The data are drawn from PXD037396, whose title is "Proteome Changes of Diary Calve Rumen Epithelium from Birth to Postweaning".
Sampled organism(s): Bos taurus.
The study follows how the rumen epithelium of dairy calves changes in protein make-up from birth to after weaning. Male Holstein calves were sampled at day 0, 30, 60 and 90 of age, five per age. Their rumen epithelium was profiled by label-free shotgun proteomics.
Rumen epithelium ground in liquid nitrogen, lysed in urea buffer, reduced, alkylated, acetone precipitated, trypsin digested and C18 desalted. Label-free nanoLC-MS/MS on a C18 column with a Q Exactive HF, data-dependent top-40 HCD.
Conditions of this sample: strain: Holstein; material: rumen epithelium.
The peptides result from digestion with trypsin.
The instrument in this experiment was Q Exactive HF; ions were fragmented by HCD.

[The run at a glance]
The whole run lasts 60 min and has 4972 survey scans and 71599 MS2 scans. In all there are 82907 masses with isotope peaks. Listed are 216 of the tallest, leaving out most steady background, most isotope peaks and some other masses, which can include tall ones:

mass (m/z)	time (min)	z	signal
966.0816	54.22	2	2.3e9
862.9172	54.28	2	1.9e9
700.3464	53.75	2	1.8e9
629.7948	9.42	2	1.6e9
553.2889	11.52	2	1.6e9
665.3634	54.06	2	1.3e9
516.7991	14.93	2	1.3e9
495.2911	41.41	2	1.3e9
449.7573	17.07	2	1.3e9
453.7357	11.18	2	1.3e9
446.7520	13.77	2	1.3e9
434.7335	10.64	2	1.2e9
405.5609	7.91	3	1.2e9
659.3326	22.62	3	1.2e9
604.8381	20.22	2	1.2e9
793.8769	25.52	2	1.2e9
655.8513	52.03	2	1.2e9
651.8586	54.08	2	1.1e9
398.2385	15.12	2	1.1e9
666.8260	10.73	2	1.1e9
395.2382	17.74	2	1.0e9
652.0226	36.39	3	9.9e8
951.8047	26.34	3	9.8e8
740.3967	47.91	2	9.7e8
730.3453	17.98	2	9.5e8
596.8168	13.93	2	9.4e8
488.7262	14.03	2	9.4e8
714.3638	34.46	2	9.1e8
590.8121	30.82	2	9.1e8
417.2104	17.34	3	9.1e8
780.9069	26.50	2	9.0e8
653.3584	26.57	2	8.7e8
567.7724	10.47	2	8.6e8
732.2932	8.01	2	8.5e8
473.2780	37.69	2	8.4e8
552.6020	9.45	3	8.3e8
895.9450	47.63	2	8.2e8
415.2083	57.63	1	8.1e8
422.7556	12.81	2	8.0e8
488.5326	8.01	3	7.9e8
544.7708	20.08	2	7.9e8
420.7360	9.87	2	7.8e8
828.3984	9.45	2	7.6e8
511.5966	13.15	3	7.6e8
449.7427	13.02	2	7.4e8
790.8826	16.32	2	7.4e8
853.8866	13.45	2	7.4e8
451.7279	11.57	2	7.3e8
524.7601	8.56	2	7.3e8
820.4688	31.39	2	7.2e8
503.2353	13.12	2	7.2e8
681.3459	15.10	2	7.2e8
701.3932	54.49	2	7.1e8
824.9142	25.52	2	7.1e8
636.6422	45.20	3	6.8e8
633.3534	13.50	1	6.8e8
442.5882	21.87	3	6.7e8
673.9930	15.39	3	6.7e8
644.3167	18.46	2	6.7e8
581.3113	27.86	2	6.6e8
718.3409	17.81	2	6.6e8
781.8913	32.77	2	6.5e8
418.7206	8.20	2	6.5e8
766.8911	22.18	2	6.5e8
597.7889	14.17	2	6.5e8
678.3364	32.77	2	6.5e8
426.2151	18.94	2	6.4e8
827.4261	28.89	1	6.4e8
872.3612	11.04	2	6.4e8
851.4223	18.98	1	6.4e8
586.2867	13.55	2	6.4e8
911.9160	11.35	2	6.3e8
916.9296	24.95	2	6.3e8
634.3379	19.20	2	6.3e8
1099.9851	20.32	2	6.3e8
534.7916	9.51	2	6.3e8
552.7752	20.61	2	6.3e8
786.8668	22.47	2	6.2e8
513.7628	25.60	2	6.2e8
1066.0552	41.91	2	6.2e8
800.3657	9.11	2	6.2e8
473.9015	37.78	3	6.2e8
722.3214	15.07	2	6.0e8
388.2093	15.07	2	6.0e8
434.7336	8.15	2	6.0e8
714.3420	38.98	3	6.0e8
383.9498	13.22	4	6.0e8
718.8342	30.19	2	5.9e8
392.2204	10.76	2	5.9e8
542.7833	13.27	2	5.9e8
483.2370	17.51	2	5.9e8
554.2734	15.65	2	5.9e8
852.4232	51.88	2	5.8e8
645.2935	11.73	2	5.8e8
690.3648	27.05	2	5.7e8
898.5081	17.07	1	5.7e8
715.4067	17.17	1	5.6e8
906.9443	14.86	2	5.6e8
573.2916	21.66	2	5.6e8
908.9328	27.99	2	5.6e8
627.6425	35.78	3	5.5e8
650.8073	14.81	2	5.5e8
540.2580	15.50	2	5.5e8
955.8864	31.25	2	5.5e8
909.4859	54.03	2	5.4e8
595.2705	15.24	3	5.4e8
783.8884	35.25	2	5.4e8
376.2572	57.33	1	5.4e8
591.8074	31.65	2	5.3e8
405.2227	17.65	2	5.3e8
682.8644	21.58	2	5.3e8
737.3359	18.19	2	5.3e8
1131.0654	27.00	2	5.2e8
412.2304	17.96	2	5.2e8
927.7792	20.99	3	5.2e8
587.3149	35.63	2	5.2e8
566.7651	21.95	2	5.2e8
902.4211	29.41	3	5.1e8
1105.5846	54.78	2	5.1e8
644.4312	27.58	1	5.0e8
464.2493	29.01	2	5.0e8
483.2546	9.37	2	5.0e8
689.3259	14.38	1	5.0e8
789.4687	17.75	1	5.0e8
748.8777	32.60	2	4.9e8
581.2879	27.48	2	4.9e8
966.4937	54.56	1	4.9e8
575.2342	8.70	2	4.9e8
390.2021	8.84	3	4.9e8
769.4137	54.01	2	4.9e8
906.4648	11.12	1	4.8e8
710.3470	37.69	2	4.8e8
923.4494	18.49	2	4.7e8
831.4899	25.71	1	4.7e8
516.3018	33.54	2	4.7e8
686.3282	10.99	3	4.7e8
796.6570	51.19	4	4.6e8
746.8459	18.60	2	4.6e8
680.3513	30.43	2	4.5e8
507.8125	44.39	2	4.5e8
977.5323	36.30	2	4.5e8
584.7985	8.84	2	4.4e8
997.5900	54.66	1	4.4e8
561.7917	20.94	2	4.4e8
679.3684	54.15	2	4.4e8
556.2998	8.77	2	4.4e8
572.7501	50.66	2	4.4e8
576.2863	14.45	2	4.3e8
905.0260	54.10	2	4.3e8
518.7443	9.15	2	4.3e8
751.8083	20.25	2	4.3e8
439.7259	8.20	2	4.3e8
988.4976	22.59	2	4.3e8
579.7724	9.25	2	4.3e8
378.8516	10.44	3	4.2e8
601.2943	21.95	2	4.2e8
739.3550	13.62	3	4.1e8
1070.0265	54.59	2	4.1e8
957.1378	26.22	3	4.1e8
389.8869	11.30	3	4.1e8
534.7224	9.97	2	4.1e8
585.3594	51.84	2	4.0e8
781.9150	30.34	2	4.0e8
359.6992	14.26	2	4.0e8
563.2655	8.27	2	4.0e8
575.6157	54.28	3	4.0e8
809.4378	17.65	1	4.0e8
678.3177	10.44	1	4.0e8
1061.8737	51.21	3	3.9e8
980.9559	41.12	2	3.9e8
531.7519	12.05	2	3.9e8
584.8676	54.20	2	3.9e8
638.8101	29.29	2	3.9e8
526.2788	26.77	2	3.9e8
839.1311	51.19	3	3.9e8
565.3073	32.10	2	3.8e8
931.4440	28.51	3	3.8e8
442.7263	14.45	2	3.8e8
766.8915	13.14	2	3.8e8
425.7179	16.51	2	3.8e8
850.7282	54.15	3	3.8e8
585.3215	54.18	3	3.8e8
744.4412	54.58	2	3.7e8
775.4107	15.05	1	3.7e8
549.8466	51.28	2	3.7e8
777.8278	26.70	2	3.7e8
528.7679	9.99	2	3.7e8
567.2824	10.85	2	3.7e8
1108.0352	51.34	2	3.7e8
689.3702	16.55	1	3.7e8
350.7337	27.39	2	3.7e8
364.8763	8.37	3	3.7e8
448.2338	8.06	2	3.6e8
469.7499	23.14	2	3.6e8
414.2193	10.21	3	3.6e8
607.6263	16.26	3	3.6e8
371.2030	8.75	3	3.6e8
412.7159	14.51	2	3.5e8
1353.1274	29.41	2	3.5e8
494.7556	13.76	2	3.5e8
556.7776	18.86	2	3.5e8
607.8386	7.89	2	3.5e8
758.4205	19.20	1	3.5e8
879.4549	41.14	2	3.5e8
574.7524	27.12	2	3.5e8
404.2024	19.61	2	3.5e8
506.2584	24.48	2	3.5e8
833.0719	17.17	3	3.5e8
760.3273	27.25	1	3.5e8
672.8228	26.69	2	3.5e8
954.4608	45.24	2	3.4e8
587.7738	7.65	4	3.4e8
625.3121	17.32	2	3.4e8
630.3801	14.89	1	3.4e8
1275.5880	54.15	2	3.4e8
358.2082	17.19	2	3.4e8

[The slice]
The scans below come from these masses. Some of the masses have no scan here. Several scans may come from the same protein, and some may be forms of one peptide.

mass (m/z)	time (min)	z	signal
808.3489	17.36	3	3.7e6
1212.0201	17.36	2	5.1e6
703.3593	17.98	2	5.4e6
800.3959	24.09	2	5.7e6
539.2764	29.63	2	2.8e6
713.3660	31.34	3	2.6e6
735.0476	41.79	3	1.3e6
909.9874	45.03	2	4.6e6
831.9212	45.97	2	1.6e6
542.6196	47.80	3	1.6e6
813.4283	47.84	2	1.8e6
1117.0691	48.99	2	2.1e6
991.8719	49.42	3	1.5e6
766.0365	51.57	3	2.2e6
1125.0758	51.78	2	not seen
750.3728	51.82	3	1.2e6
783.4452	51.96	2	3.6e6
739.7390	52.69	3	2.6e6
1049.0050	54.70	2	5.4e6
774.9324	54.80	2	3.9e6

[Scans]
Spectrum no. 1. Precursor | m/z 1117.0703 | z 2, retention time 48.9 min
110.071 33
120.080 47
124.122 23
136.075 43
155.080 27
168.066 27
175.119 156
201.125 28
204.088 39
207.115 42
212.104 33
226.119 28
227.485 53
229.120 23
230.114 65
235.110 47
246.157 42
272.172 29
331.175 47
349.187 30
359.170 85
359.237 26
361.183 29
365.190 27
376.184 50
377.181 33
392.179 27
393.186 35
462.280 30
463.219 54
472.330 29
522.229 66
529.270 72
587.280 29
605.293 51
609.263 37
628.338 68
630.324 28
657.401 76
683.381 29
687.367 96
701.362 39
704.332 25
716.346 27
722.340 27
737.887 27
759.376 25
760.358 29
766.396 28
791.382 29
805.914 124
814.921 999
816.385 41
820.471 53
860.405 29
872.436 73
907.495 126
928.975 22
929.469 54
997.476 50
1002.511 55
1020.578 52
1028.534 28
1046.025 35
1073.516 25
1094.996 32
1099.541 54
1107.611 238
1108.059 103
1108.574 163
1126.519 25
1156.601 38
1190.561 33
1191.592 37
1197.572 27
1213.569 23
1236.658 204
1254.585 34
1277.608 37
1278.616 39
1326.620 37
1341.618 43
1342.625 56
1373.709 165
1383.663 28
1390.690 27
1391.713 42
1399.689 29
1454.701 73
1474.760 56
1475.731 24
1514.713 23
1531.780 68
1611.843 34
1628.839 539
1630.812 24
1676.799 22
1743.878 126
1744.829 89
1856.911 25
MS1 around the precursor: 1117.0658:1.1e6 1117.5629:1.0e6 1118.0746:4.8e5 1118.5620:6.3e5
Explained peaks:
- imm H, 110.071
- imm F, 120.080
- imm Y, 136.075
- internal PG, 155.080
- y1, 175.119
- internal SL, 201.125
- b3-H2O, 212.104
- internal LD, 229.120
- b3, 230.114
- y2, 246.157
- a4, 349.187
- b4-H2O, 359.170
- y3, 359.237
- internal FLD, 376.184
- b4, 377.181
- internal PGTH, 393.186
- internal SFLD, 463.219
- y4, 472.330
- internal PGTHE, 522.229
- b6-H2O, 587.280
- b6, 605.293
- internal PGTHES, 609.263
- y6, 657.401
- y12²⁺, 687.367
- y13²⁺, 737.887
- b8, 759.376
- y14²⁺, 766.396
- y15-H2O²⁺, 805.914
- y15²⁺, 814.921
- y7, 820.471
- b9, 860.405
- y16²⁺, 872.436
- y8, 907.495
- y17²⁺, 928.975
- b10, 997.476
- y18²⁺, 1002.511
- y9, 1020.578
- y19²⁺, 1046.025
- y10, 1107.611
- prec-H2O²⁺, 1108.059
- prec-NH3²⁺, 1108.574
- b11, 1126.519
- b12, 1213.569
- y11, 1236.658
- b13, 1326.620
- y12, 1373.709
- y13, 1474.760
- y14, 1531.780
- y15-NH3, 1611.843
- y15, 1628.839
- y16, 1743.878
- b18-H2O, 1856.911
Peptide: AASFLDPGTHESLSYGQLLAR
Estimated confidence: near certain
Other candidates: none close
Protein: Epiplakin 1 (EPPK1, A0A3Q1LMV9)

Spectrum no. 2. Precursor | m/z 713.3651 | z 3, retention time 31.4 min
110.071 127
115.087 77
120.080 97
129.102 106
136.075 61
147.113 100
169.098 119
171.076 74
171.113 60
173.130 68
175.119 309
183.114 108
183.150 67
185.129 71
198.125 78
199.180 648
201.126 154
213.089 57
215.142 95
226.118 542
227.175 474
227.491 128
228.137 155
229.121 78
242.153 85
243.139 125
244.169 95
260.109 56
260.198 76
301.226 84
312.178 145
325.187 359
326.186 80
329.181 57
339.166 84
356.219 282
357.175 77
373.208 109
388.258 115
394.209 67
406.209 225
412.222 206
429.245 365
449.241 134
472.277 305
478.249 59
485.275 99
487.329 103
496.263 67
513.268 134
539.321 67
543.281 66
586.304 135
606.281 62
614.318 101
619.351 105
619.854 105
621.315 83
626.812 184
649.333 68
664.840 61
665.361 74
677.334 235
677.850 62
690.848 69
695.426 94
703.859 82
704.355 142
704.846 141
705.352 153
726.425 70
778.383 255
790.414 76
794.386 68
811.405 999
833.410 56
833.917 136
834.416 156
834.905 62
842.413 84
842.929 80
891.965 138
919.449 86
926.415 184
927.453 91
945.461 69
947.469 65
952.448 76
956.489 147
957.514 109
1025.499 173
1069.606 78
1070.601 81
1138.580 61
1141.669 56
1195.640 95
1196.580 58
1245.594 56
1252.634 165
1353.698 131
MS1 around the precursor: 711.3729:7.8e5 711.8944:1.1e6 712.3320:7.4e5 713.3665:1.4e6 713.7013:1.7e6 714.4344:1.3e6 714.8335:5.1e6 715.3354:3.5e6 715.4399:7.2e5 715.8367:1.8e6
Explained peaks:
- imm H, 110.071
- y1, 175.119
- a2, 199.180
- b2, 227.175
- y2, 312.178
- internal TGGI, 329.181
- internal EVQ-H2O, 339.166
- b3, 356.219
- internal EVQ, 357.175
- y6²⁺, 406.209
- y3, 449.241
- y4, 586.304
- y11²⁺, 626.812
- y12²⁺, 677.334
- y13-H2O²⁺, 703.859
- y13-NH3²⁺, 704.355
- y14²⁺, 778.383
- y6-NH3, 794.386
- y6, 811.405
- y15-H2O²⁺, 833.410
- y15²⁺, 842.413
- y17-H2O²⁺, 947.469
- y8, 1025.499
- y9, 1138.580
- b12-NH3, 1195.640
- y11, 1252.634
- y12, 1353.698
Peptide: LLEVQMATGGIVDPQHHHR
Estimated confidence: near certain
Other candidates: none close
Protein: Epiplakin 1 (EPPK1, A0A3Q1LMV9)

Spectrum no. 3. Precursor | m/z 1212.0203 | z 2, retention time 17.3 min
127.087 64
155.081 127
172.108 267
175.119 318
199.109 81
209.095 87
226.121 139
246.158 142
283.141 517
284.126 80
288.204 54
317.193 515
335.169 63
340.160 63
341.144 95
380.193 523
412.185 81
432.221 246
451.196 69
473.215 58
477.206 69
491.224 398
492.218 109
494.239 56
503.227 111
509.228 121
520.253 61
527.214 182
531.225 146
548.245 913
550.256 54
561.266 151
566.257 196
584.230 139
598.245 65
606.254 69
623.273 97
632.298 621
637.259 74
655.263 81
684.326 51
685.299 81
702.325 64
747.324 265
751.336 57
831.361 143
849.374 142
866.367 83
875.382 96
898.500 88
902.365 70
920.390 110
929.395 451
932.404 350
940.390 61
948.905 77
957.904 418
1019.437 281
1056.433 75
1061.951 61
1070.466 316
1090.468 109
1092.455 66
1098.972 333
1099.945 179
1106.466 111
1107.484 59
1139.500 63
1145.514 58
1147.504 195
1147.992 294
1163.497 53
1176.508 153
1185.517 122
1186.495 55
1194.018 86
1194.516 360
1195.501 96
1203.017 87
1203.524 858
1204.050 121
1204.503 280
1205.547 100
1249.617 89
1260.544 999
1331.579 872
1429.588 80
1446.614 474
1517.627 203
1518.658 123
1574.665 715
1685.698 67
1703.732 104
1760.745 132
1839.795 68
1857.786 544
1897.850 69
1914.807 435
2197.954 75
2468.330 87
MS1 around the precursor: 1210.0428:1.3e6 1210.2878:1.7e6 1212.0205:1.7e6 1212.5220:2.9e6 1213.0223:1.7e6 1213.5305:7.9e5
Explained peaks:
- internal PG-CO, 127.087
- internal PG, 155.081
- y1, 175.119
- a2, 199.109
- b2-H2O, 209.095
- internal PQ, 226.121
- y2, 246.158
- internal GPQ, 283.141
- b3, 284.126
- y3, 317.193
- internal GPQG, 340.160
- internal GPGE, 341.144
- internal PGPQ, 380.193
- internal PGEGA, 412.185
- y4, 432.221
- b5-H2O, 491.224
- b5, 509.228
- b6-H2O, 548.245
- y5, 561.266
- b6, 566.257
- y6, 632.298
- b8-H2O, 702.325
- y7, 747.324
- b9-H2O, 831.361
- b9, 849.374
- y8, 875.382
- y20-H2O²⁺, 920.390
- y20²⁺, 929.395
- y9, 932.404
- y21-H2O²⁺, 948.905
- y21²⁺, 957.904
- y10, 1019.437
- y23-NH3²⁺, 1061.951
- y23²⁺, 1070.466
- y24-NH3²⁺, 1090.468
- b12, 1092.455
- y24²⁺, 1098.972
- y11, 1106.466
- y25²⁺, 1147.504
- b13, 1163.497
- y12-H2O, 1185.517
- y12-NH3, 1186.495
- prec-H2O²⁺, 1203.017
- y12, 1203.524
- y13, 1260.544
- y14, 1331.579
- y15-NH3, 1429.588
- y15, 1446.614
- y16, 1517.627
- y17, 1574.665
- y18-H2O, 1685.698
- y18, 1703.732
- y19, 1760.745
- y20-H2O, 1839.795
- y20, 1857.786
- y21, 1914.807
Peptide: EPGPQGPGEGADAGPSSGQDAEDAAR
Estimated confidence: near certain
Other candidates: none close
Protein: Epiplakin 1 (EPPK1, A0A3Q1LMV9)

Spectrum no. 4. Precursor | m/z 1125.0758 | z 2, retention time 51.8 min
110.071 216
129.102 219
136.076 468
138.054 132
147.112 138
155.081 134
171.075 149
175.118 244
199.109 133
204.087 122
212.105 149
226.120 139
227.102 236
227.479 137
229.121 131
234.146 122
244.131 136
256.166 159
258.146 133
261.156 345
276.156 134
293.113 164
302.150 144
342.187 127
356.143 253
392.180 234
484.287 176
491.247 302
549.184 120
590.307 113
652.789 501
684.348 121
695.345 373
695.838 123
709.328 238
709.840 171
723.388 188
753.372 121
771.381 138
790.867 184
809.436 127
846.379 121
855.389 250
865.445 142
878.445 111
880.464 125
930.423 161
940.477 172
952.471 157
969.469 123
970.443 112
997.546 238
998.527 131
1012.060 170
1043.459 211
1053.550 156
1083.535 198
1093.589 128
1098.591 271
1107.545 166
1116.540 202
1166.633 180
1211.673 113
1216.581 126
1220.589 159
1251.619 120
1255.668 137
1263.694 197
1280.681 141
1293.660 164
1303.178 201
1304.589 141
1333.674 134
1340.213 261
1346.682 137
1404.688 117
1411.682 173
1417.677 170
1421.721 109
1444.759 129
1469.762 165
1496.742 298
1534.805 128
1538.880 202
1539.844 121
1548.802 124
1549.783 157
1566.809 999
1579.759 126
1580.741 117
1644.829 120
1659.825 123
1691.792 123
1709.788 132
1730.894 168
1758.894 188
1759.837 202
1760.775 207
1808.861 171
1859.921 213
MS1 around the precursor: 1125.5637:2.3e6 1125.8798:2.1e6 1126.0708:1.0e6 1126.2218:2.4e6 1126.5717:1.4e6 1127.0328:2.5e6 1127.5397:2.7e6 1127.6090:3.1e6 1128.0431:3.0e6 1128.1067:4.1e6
Explained peaks:
- y1-H2O, 129.102
- imm Y, 136.076
- y1, 147.112
- y2-NH3, 244.131
- y2, 261.156
- b3, 342.187
- internal EYV, 392.180
- y4, 491.247
- y5, 590.307
- b12²⁺, 684.348
- y6, 753.372
- b8, 940.477
- y8, 969.469
- b9, 1053.550
- prec-NH3²⁺, 1116.540
- b10, 1166.633
- b11, 1280.681
- b13, 1496.742
- b14, 1659.825
- a15, 1730.894
- b15, 1758.894
- b16, 1859.921
Peptide: GQRPSVWELLNSEYVTENK
Estimated confidence: very likely
Other candidates: none close
Protein: Epiplakin 1 (EPPK1, A0A3Q1LMV9)

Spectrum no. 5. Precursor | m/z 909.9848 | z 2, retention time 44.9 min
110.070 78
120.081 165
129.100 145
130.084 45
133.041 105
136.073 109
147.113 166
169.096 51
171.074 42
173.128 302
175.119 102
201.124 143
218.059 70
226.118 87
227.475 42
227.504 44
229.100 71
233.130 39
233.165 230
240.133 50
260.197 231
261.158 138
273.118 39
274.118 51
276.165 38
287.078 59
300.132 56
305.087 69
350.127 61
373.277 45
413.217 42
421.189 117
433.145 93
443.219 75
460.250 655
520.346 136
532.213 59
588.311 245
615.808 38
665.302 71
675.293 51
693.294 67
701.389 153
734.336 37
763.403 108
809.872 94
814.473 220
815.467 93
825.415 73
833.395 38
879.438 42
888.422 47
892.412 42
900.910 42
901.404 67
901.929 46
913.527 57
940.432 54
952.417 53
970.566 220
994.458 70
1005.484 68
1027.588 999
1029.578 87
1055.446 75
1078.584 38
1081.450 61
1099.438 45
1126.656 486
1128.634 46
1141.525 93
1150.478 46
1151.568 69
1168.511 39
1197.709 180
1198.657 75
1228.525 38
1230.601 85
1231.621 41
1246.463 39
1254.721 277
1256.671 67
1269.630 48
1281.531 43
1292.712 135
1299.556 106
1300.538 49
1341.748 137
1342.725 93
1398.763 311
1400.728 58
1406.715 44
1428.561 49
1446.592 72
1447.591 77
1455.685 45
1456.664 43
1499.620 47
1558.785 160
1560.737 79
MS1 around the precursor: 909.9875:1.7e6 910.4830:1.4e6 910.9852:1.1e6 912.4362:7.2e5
Explained peaks:
- imm F, 120.081
- y1, 175.119
- internal C[Carbamidomethyl]G, 218.059
- internal QP, 226.118
- a2, 233.165
- b2, 261.158
- internal GSGA, 273.118
- y2, 276.165
- b3, 421.189
- y4-NH3, 443.219
- y4, 460.250
- y5, 588.311
- a7, 665.302
- b7-H2O, 675.293
- b7, 693.294
- y6, 701.389
- y7, 814.473
- y9, 970.566
- b11, 1005.484
- y10, 1027.588
- y11, 1126.656
- y12, 1197.709
- y13, 1254.721
- y14, 1341.748
- y15, 1398.763
- y16, 1558.785
Peptide: FLC[Carbamidomethyl]GSGAVGGVLLQPSTR
Estimated confidence: near certain
Other candidates: none close
Protein: Epiplakin 1 (EPPK1, A0A3Q1LMV9)

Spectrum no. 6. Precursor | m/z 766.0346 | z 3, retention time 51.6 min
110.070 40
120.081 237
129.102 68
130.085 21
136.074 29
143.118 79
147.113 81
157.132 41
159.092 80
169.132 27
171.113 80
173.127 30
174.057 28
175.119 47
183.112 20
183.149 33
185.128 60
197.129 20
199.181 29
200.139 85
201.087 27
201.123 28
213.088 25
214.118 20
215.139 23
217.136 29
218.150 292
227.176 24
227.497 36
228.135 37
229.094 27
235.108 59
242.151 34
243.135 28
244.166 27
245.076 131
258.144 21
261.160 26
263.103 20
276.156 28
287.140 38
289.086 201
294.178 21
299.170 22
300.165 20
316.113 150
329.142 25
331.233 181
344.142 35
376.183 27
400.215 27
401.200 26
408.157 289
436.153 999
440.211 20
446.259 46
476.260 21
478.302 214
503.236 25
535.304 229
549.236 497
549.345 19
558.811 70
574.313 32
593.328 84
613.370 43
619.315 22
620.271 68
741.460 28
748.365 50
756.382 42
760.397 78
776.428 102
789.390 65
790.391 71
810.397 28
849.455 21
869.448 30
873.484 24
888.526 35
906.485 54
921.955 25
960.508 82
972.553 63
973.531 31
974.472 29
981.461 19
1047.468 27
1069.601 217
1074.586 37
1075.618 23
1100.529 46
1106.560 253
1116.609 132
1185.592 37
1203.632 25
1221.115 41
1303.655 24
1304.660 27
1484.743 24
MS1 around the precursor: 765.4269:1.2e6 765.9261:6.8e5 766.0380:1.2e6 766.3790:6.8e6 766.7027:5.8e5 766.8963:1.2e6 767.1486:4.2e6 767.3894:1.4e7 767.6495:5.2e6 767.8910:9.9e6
Explained peaks:
- y1-H2O, 129.102
- y1-NH3, 130.085
- imm Y, 136.074
- a2, 143.118
- y1, 147.113
- imm W, 159.092
- b2, 171.113
- b3, 242.151
- y2-H2O, 258.144
- y2, 276.156
- b4, 299.170
- y4, 446.259
- y5, 574.313
- y6, 760.397
- y7, 873.484
- y8, 960.508
Peptide: AVAGYTDPC[Carbamidomethyl]SGGSLSLWQAVEK
Estimated confidence: very likely
Other candidates: none close
Protein: Epiplakin 1 (EPPK1, A0A3Q1LMV9)

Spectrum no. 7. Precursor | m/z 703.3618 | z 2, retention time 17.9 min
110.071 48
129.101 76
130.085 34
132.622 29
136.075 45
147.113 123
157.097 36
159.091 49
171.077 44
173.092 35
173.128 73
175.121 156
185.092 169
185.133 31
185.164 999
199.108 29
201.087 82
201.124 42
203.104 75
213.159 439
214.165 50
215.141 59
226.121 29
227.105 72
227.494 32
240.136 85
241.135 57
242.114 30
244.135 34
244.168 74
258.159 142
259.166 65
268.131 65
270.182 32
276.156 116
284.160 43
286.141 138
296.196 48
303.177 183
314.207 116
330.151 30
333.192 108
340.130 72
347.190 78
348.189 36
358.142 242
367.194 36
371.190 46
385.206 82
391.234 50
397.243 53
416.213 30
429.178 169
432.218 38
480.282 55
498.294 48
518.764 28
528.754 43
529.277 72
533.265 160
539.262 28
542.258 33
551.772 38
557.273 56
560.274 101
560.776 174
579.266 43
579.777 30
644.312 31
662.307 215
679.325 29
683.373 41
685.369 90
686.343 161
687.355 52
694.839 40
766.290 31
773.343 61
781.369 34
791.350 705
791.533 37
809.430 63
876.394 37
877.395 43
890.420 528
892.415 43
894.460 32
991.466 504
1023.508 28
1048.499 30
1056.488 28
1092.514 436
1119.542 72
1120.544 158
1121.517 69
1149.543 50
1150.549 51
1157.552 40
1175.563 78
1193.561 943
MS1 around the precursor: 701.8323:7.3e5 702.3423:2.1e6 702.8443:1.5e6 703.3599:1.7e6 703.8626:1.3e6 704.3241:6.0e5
Explained peaks:
- internal TV-CO, 173.128
- y1, 175.121
- internal TT-H2O, 185.092
- a2, 185.164
- internal TV, 201.124
- internal TT, 203.104
- b2, 213.159
- internal IT, 215.141
- b3-H2O, 296.196
- y2, 303.177
- b3, 314.207
- b4-H2O, 397.243
- y3, 432.218
- b5-H2O, 498.294
- y4, 533.265
- y5, 662.307
- y6-H2O, 773.343
- y6, 791.350
- y7, 890.420
- y8, 991.466
- y9, 1092.514
- y10-H2O, 1175.563
- y10, 1193.561
Peptide: VITTTVEETEQR
Estimated confidence: near certain
Other candidates: none close
Protein: Epiplakin 1 (EPPK1, A0A3Q1LMV9)

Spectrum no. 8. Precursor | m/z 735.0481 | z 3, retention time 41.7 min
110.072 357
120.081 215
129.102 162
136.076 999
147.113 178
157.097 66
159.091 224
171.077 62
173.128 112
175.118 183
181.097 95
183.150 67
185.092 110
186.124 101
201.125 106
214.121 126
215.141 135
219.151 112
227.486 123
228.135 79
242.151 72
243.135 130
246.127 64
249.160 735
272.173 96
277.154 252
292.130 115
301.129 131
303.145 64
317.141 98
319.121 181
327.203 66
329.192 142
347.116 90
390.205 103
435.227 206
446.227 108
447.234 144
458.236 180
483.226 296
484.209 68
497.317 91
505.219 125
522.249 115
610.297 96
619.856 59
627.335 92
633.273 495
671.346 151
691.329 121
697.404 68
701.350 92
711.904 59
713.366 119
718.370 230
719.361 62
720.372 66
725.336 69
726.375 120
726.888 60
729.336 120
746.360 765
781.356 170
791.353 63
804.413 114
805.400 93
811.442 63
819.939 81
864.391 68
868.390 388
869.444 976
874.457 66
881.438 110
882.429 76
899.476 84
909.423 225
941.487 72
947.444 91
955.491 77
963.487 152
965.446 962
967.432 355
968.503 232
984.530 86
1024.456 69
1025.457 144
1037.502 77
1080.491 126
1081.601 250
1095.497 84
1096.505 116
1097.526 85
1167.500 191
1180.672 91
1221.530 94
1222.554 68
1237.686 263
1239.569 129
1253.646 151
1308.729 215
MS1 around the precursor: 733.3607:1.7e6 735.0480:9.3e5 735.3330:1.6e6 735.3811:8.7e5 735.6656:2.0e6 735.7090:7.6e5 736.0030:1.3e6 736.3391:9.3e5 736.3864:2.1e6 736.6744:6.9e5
Explained peaks:
- imm Y, 136.076
- y1, 175.118
- internal AGV, 228.135
- internal IAG, 242.151
- a2, 249.160
- b2, 277.154
- y3, 329.192
- y8²⁺, 435.227
- y4, 458.236
- y6, 701.350
- y16²⁺, 819.939
- y8, 869.444
- y19²⁺, 963.487
- b9, 965.446
- y9, 968.503
- y10, 1081.601
- y11, 1180.672
- y12, 1237.686
- y13, 1308.729
Peptide: YLEGTGC[Carbamidomethyl]IAGVLVPAKDEPGR at M+1
Estimated confidence: near certain
Other candidates: none close
Protein: Epiplakin 1 (EPPK1, A0A3Q1LMV9)

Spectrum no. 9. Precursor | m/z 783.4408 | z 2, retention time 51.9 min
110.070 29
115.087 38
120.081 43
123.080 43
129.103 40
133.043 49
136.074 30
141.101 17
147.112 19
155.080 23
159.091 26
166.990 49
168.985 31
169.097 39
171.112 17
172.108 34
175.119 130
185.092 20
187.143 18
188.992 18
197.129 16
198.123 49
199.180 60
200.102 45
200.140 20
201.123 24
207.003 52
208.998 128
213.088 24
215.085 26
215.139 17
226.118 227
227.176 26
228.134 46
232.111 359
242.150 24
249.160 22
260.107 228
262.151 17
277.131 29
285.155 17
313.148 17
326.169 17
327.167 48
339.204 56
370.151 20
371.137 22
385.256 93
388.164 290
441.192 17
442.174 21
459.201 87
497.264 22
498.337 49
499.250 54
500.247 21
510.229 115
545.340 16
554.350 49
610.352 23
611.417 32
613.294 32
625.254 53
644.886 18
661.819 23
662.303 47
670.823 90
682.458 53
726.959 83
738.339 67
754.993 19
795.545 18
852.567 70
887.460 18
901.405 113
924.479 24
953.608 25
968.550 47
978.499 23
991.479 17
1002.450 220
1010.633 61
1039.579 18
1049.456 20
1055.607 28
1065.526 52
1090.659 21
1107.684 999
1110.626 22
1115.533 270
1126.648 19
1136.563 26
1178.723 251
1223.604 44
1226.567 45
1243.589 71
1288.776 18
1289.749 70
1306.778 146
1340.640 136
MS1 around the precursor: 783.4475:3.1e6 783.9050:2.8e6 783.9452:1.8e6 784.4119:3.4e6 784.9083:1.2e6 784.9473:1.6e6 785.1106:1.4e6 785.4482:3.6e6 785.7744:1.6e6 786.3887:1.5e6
Explained peaks:
- a1, 133.043
- internal AP-CO, 141.101
- internal PG, 155.080
- internal AP, 169.097
- internal GL, 171.112
- internal QA-CO, 172.108
- y1, 175.119
- internal LL-CO, 199.180
- internal QA, 200.102
- internal VQ-CO, 200.140
- internal APG, 226.118
- internal LL, 227.176
- internal VQ, 228.134
- a2, 232.111
- internal GLA, 242.150
- b2, 260.107
- internal PGTG, 313.148
- internal APGT, 327.167
- b3-H2O, 370.151
- b3-NH3, 371.137
- y3, 385.256
- b3, 388.164
- b4-H2O, 441.192
- b4-NH3, 442.174
- b4, 459.201
- y4, 498.337
- y11-H2O²⁺, 545.340
- y11²⁺, 554.350
- y5, 611.417
- y13-H2O²⁺, 644.886
- y6, 682.458
- y7, 795.545
- y8, 852.567
- y9, 953.608
- y10, 1010.633
- y11-NH3, 1090.659
- y11, 1107.684
- y12, 1178.723
- y13-H2O, 1288.776
- y13-NH3, 1289.749
- y13, 1306.778
Peptide: C[Carbamidomethyl]VQAPGTGLALLPLR
Estimated confidence: near certain
Other candidates: none close
Protein: Epiplakin 1 (EPPK1, A0A3Q1LMV9)

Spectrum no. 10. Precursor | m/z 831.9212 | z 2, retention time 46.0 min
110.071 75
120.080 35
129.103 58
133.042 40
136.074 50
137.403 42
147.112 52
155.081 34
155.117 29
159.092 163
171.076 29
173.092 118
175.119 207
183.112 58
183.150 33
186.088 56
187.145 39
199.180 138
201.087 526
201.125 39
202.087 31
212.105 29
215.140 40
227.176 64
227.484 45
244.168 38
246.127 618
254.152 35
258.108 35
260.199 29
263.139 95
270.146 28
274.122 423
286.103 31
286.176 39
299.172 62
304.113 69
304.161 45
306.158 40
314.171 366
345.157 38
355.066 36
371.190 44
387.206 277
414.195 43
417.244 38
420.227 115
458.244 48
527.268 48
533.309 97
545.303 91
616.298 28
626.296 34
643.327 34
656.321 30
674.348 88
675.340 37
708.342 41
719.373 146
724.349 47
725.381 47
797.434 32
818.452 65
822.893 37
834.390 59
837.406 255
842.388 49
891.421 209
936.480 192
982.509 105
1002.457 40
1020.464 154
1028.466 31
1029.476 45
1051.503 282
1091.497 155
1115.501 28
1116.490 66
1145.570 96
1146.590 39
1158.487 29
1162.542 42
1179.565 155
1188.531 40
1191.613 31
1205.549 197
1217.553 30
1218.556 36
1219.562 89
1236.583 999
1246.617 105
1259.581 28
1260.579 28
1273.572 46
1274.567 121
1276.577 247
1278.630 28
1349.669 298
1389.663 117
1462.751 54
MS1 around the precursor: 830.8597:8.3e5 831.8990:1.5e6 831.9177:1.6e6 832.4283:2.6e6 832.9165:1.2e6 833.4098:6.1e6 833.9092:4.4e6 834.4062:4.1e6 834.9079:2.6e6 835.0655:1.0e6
Explained peaks:
- imm Y, 136.074
- a2, 173.092
- y1, 175.119
- internal GQ, 186.088
- internal II-CO, 199.180
- b2, 201.087
- internal II, 227.176
- internal EQ, 258.108
- internal VY, 263.139
- a3, 286.176
- internal IGQ, 299.172
- y2, 304.161
- b3, 314.171
- internal EQL, 371.190
- internal IGQD, 414.195
- y3, 417.244
- y4, 545.303
- y5, 674.348
- y11²⁺, 675.340
- y6, 837.406
- y7, 936.480
- y8, 1051.503
- y9-NH3, 1162.542
- y9, 1179.565
- y10-NH3, 1219.562
- y10, 1236.583
- y11, 1349.669
- y12, 1462.751
Peptide: AEIIGQDVYEQLER
Estimated confidence: near certain
Other candidates: none close
Protein: Epiplakin 1 (EPPK1, A0A3Q1LMV9)
Probable second peptide in the scan: C[Carbamidomethyl]LLANAEGDGELC[Carbamidomethyl]IK (2+, m/z 831.89): y1 147.112, y2 260.199, b2 274.122, b3 387.206, y3 420.227, b4 458.244, y4 533.309, b6 643.327, y6 719.373, y8 891.421, y9 1020.464, y10 1091.497, y11 1205.549, y12 1276.577, y13 1389.663

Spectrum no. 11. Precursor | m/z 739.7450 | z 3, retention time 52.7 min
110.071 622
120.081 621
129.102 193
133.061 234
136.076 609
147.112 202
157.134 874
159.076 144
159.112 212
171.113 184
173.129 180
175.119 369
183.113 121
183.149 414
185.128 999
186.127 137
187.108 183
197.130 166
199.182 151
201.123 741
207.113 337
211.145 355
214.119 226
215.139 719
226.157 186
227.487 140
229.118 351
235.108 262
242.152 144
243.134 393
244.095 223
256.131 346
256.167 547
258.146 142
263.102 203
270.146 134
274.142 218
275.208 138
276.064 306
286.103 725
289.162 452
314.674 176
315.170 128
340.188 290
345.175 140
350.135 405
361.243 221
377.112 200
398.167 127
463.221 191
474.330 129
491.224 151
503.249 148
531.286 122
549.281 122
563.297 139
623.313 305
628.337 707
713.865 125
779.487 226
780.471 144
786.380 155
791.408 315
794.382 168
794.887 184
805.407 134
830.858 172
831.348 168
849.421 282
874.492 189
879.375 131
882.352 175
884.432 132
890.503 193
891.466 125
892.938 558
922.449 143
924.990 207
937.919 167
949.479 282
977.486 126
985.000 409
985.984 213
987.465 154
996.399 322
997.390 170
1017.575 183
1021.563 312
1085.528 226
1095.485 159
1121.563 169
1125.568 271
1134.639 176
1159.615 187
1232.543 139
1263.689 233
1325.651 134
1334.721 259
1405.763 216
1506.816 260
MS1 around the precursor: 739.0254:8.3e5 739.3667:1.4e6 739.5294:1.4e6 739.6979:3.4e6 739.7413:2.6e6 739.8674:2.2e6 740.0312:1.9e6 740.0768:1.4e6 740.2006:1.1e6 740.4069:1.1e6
Explained peaks:
- imm F, 120.081
- y1-H2O, 129.102
- y1, 147.112
- a2, 157.134
- b2, 185.128
- y3-NH3²⁺, 187.108
- b3, 256.167
- y2, 275.208
- y8, 874.492
- y18²⁺, 924.990
- y9, 1021.563
- y10, 1134.639
- y11, 1263.689
- y12, 1334.721
- y13, 1405.763
- y14, 1506.816
Peptide: LAAIGGEVTAAELFNSGIIDKK
Estimated confidence: near certain
Other candidates: none close
Protein: Epiplakin 1 (EPPK1, A0A3Q1LMV9)

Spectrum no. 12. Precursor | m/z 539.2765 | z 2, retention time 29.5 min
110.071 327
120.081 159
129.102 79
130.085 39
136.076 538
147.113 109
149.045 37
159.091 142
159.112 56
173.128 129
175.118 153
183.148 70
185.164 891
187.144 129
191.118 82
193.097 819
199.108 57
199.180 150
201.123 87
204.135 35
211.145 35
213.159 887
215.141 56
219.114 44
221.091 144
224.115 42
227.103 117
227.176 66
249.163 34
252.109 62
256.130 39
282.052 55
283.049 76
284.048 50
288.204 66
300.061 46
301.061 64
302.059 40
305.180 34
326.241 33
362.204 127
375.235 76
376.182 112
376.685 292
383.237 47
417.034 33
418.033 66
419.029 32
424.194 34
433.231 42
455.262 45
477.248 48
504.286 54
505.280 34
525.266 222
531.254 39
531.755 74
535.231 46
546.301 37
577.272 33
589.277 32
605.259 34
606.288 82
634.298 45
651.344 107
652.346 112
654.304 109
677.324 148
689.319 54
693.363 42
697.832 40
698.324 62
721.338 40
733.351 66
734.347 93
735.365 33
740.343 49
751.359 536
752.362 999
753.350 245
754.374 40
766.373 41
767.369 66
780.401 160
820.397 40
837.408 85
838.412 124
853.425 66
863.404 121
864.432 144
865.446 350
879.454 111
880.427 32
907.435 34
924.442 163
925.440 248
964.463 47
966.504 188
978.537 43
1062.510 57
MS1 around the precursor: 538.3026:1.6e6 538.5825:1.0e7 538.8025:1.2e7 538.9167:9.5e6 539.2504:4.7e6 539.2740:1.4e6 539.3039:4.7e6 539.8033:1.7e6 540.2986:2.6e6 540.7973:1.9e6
Explained peaks:
- y1-H2O, 129.102
- y1-NH3, 130.085
- y1, 147.113
- imm W, 159.091
- a2, 187.144
- b2, 215.141
- y4, 477.248
- y5, 606.288
- y6, 677.324
- y7, 863.404
- y8, 964.463
Peptide: LTWAEC[Carbamidomethyl]AVK
Estimated confidence: very likely
Other candidates: none close
Protein: Epiplakin 1 (EPPK1, A0A3Q1LMV9)
Probable second peptide in the scan: GYAFNHSADFETVR (3+, m/z 538.58): y1 175.118, b2 221.091, y3 375.235, y5 651.344, y6 766.373, y7 837.408, y8 924.442

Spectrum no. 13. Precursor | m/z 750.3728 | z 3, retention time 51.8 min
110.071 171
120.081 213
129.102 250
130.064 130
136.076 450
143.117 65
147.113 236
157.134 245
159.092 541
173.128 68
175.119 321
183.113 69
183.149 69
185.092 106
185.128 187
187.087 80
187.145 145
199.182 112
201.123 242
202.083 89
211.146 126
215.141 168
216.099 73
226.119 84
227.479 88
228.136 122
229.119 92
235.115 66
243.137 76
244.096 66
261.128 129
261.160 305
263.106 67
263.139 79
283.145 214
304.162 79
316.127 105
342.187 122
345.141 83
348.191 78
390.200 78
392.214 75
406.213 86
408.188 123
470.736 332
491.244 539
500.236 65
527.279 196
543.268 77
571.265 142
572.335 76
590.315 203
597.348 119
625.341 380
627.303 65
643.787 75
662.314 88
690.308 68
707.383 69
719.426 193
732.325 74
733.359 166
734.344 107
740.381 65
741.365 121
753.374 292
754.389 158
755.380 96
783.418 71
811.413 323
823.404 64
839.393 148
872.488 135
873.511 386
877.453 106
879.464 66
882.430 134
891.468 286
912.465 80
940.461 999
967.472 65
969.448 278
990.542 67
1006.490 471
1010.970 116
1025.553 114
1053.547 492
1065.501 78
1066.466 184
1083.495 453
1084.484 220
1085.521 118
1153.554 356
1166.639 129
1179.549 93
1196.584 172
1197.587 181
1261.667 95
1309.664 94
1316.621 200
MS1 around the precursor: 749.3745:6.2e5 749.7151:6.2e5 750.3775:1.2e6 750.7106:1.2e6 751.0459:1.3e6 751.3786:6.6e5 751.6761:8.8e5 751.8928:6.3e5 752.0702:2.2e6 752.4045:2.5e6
Same neutral mass as scan 4, at another charge and at about the same time. The peaks in common include scan 4's b9, b10, y1, y2, y4, y5, y6 and y8.
Explained peaks:
- y1-H2O, 129.102
- imm Y, 136.076
- y1, 147.113
- imm W, 159.092
- internal VT-CO, 173.128
- internal VT-H2O, 183.113
- internal PS, 185.092
- y3-NH3²⁺, 187.087
- internal VT, 201.123
- internal NS, 202.083
- internal LN, 228.136
- y2, 261.160
- internal YV, 263.139
- internal WE, 316.127
- b3, 342.187
- internal TEN, 345.141
- y3, 390.200
- b7²⁺, 406.213
- b8²⁺, 470.736
- y4, 491.244
- b9²⁺, 527.279
- y5, 590.315
- a6, 597.348
- b6, 625.341
- y6, 753.374
- b7, 811.413
- y7, 882.430
- a8, 912.465
- b8, 940.461
- y8, 969.448
- a9, 1025.553
- b9, 1053.547
- y9-H2O, 1065.501
- y9-NH3, 1066.466
- y9, 1083.495
- b10, 1166.639
- y10-NH3, 1179.549
- y10, 1196.584
- y10 13C, 1197.587
- y11, 1309.664
Peptide: GQRPSVWELLNSEYVTENK
Estimated confidence: near certain
Other candidates: none close
Protein: Epiplakin 1 (EPPK1, A0A3Q1LMV9)

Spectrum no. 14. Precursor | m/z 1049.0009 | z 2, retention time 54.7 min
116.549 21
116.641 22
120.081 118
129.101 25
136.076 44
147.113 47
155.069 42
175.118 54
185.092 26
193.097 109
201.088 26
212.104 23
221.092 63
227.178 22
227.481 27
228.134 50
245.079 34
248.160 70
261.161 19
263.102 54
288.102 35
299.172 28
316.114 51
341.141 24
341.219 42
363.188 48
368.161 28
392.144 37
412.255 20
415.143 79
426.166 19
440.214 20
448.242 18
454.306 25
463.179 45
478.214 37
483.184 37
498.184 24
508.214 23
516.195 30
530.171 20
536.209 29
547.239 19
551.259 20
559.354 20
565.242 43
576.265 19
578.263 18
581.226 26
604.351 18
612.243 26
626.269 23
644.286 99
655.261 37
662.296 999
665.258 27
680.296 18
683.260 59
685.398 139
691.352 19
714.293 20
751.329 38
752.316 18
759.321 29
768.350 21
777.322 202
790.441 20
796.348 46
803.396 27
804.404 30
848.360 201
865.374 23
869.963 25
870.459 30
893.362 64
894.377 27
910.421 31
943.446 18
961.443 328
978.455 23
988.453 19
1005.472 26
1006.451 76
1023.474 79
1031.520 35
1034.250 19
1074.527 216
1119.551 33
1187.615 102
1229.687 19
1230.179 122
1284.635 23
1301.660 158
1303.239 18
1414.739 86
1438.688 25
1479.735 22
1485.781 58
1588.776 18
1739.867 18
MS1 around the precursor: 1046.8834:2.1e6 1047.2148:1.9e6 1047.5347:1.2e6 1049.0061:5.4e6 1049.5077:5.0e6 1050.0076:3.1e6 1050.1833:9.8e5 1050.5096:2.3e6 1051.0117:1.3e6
Explained peaks:
- imm F, 120.081
- y1-H2O, 129.101
- imm Y, 136.076
- y1, 147.113
- internal PS, 185.092
- a2, 193.097
- internal EA, 201.088
- b2, 221.092
- internal LN, 228.134
- y2, 248.160
- internal FD, 263.102
- internal ALN, 299.172
- internal DEA, 316.114
- internal LNL, 341.219
- y3, 363.188
- b3, 368.161
- internal FDE, 392.144
- internal ALNL, 412.255
- internal DPSD, 415.143
- internal YFD, 426.166
- internal FDEA, 463.179
- y4, 478.214
- b4, 483.184
- internal PSDDT, 516.195
- y5-H2O, 547.239
- y5, 565.242
- y6-H2O, 644.286
- y6, 662.296
- b6-H2O, 665.258
- b6, 683.260
- y7-H2O, 759.321
- a7, 768.350
- y7, 777.322
- b7, 796.348
- y8, 848.360
- b8-NH3, 893.362
- y9-H2O, 943.446
- y9, 961.443
- b9-H2O, 1005.472
- b9-NH3, 1006.451
- b9, 1023.474
- y10, 1074.527
- y11, 1187.615
- y12-NH3, 1284.635
- y12, 1301.660
- y13, 1414.739
- y14, 1485.781
Peptide: GYFDEALNLILADPSDDTK
Estimated confidence: near certain
Other candidates: none close
Protein: Epiplakin 1 (EPPK1, A0A3Q1LMV9)

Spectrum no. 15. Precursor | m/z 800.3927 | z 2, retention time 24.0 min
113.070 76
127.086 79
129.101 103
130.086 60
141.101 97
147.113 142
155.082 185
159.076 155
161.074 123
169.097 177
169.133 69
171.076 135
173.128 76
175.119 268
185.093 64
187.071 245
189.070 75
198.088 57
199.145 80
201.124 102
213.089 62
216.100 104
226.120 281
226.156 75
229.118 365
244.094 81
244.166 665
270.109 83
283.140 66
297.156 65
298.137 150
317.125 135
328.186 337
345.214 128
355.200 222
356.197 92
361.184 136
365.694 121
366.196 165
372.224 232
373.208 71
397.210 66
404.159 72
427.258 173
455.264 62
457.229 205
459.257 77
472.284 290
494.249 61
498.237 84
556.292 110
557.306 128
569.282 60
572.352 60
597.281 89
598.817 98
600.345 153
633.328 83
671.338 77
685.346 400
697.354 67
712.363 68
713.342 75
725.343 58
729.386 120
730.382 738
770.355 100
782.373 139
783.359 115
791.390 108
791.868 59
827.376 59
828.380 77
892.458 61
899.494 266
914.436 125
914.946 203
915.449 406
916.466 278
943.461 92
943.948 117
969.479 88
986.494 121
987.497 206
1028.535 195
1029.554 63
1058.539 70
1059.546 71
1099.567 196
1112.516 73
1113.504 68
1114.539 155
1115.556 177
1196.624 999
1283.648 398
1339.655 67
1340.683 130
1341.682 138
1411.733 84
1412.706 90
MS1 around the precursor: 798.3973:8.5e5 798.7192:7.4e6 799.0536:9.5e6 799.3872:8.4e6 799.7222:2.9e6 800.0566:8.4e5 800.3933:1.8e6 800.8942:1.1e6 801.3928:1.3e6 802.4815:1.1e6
Explained peaks:
- a2, 161.074
- y1, 175.119
- b2, 189.070
- internal PAE, 298.137
- b3, 317.125
- internal PAEV, 397.210
- b4, 404.159
- y4-NH3, 455.264
- y4, 472.284
- y11²⁺, 598.817
- y5, 600.345
- y12-H2O²⁺, 633.328
- y13-H2O²⁺, 697.354
- y6-NH3, 712.363
- y6, 729.386
- prec-H2O²⁺, 791.390
- prec-NH3²⁺, 791.868
- y8, 899.494
- y9, 1028.535
- y10, 1099.567
- y11, 1196.624
- y12, 1283.648
Peptide: GMQSPAEVAEQPTVR
Estimated confidence: near certain
Other candidates: none close
Protein: Epiplakin 1 (EPPK1, A0A3Q1LMV9)

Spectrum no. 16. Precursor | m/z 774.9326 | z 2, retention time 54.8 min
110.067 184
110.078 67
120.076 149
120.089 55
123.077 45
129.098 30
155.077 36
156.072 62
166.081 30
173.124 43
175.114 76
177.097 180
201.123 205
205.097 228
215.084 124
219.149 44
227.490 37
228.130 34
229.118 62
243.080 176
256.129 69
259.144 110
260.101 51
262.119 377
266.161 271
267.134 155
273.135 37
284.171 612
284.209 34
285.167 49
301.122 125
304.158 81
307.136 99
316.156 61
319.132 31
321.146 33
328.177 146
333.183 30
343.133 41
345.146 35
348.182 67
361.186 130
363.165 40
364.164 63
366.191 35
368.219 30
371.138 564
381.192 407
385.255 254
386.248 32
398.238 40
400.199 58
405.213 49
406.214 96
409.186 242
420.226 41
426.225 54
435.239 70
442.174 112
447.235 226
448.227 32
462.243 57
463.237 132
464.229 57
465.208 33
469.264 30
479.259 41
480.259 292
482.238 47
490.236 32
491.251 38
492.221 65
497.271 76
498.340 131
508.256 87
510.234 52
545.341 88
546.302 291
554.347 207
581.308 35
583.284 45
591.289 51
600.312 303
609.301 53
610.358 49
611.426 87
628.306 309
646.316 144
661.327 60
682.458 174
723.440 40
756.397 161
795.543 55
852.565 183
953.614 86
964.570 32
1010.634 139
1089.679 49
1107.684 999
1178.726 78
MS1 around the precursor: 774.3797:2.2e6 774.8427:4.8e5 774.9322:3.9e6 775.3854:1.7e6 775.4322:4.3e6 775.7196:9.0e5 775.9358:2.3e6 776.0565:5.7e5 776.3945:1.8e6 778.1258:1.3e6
Relative to scan 9, this peptide measures about 17.02 Da lighter. Shared peaks include that scan's y6, y7, y8, y9, y10, y11, y11²⁺ and y12. Shifted by that mass: scan 9's b3 to 371.138, b4 to 442.174.
Explained peaks:
- a2, 215.084
- b2, 243.080
- internal PGT, 256.129
- b3, 371.138
- y3, 385.255
- b4, 442.174
- internal PGTGLA, 497.271
- y4, 498.340
- y11-H2O²⁺, 545.341
- y11²⁺, 554.347
- y5, 611.426
- y6, 682.458
- y7, 795.543
- y8, 852.565
- y9, 953.614
- y10, 1010.634
- y11-H2O, 1089.679
- y11, 1107.684
- y12, 1178.726
Peptide: C[Pyro-carbamidomethyl]VQAPGTGLALLPLR
Estimated confidence: likely
Other candidates: none close
Protein: Epiplakin 1 (EPPK1, A0A3Q1LMV9), if the peptide is right

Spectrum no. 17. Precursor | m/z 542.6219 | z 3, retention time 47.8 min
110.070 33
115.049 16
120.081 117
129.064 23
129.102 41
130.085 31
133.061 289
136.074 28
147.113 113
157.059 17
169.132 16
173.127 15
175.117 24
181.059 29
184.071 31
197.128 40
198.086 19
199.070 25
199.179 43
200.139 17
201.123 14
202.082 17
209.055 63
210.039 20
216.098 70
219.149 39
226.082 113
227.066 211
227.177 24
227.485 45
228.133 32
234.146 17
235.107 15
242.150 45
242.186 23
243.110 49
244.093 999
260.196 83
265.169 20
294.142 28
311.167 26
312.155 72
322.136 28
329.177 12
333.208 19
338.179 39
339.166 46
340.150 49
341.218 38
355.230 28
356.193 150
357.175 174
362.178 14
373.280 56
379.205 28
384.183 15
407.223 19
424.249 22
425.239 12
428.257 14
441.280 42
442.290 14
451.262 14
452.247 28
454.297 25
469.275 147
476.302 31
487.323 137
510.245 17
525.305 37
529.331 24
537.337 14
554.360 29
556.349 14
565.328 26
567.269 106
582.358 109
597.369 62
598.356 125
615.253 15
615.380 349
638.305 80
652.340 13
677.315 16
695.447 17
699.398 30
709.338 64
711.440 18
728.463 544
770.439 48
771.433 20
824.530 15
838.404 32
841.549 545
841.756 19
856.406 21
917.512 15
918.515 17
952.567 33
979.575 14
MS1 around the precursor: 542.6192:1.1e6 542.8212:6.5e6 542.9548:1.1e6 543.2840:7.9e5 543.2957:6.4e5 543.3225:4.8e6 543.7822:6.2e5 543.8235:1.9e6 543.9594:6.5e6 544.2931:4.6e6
Explained peaks:
- imm F, 120.081
- y1, 175.117
- b2, 242.186
- y3-NH3, 362.178
- y3, 379.205
- y4, 510.245
- y5, 567.269
- y6, 638.305
- b6, 699.398
- y7, 709.338
- b7, 770.439
- y8, 856.406
- b8, 917.512
- b8 13C, 918.515
Peptide: KLTVQEAFAAGMFGR
Estimated confidence: very likely
Other candidates: none close
Protein: Epiplakin 1 (EPPK1, A0A3Q1LMV9)
Probable second peptide in the scan: DQLIQNLLK (2+, m/z 542.82): y1 147.113, b2 244.093, y2 260.196, b3 357.175, y3 373.280, y4 487.323, y5 615.380, y6 728.463, y7 841.549

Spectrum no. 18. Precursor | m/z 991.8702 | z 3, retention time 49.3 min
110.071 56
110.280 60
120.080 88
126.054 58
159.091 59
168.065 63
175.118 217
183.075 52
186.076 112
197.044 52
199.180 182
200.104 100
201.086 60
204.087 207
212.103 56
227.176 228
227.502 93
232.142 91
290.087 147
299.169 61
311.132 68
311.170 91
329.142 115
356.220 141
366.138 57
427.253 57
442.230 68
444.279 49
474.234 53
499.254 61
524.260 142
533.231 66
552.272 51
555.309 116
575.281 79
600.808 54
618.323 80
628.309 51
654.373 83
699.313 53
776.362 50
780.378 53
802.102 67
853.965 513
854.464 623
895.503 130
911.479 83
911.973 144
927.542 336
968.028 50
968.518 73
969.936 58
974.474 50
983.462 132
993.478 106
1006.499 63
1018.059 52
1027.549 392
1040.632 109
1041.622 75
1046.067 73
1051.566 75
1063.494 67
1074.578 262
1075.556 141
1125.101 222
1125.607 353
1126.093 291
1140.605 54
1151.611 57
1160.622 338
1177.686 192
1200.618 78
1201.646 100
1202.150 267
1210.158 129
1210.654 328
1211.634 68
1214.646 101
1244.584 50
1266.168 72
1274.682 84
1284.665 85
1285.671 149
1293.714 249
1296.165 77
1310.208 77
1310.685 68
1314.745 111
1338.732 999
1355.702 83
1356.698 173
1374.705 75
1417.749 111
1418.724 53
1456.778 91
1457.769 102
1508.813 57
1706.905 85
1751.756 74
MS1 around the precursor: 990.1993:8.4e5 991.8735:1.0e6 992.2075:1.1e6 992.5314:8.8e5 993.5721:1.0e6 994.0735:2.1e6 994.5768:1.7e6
Explained peaks:
- imm H, 110.071
- y1, 175.118
- a2, 199.180
- b2, 227.176
- internal AQV, 299.169
- b3, 356.220
- b4, 427.253
- internal LEAQ, 442.230
- b5, 555.309
- b6, 654.373
- y15²⁺, 853.965
- y15²⁺ 13C, 854.464
- y16²⁺, 911.479
- y16²⁺ 13C, 911.973
- y8, 927.542
- y17²⁺, 968.028
- y9, 1040.632
- y19²⁺, 1046.067
- y20²⁺, 1074.578
- y21²⁺, 1125.101
- y21²⁺ 13C, 1125.607
- y22-H2O²⁺, 1151.611
- y22²⁺, 1160.622
- y10, 1177.686
- y23-NH3²⁺, 1201.646
- y23-NH3²⁺ 13C, 1202.150
- y23²⁺, 1210.158
- y23²⁺ 13C, 1210.654
- y11, 1314.745
- y13, 1508.813
- y15, 1706.905
Peptide: LLEAQVATGGVIDPTGHHHLPMLVALQR
Estimated confidence: near certain
Other candidates: none close
Protein: Epiplakin 1 (EPPK1, A0A3Q1LMV9)

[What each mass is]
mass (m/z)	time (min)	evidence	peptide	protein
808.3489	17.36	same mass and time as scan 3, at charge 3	EPGPQGPGEGADAGPSSGQDAEDAAR	EPPK1
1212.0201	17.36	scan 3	EPGPQGPGEGADAGPSSGQDAEDAAR	EPPK1
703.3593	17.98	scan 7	VITTTVEETEQR	EPPK1
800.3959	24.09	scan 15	GMQSPAEVAEQPTVR	EPPK1
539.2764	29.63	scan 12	LTWAEC[Carbamidomethyl]AVK	EPPK1
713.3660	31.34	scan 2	LLEVQMATGGIVDPQHHHR	EPPK1
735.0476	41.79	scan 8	YLEGTGC[Carbamidomethyl]IAGVLVPAKDEPGR at M+1	EPPK1
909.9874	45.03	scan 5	FLC[Carbamidomethyl]GSGAVGGVLLQPSTR	EPPK1
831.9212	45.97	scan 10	AEIIGQDVYEQLER	EPPK1
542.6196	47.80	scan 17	KLTVQEAFAAGMFGR	EPPK1
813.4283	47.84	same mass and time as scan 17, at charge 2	KLTVQEAFAAGMFGR	EPPK1
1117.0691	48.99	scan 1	AASFLDPGTHESLSYGQLLAR	EPPK1
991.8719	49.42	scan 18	LLEAQVATGGVIDPTGHHHLPMLVALQR	EPPK1
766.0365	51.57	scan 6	AVAGYTDPC[Carbamidomethyl]SGGSLSLWQAVEK	EPPK1
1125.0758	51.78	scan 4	GQRPSVWELLNSEYVTENK	EPPK1
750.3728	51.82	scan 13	GQRPSVWELLNSEYVTENK	EPPK1
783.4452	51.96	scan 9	C[Carbamidomethyl]VQAPGTGLALLPLR	EPPK1
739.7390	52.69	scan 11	LAAIGGEVTAAELFNSGIIDKK	EPPK1
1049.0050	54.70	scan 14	GYFDEALNLILADPSDDTK	EPPK1
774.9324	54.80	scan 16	C[Pyro-carbamidomethyl]VQAPGTGLALLPLR (uncertain)	EPPK1, if the peptide is right

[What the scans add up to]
- Scans 1, 2, 3, 4, 5, 6, 7, 8, 9, 10, 11, 12, 13, 14, 15, 17 and 18: 16 peptides of Epiplakin 1 (EPPK1, A0A3Q1LMV9). These scans cover residues 217-231, 434-454, 575-588, 747-765, 925-942, 1001-1009, 1039-1066, 1224-1238, 1322-1343, 1621-1635, 1829-1840, 1846-1867, 2004-2022, 2115-2133, 2217-2237 and 2586-2611 of its 3449 residues. Scan 16 may belong here too.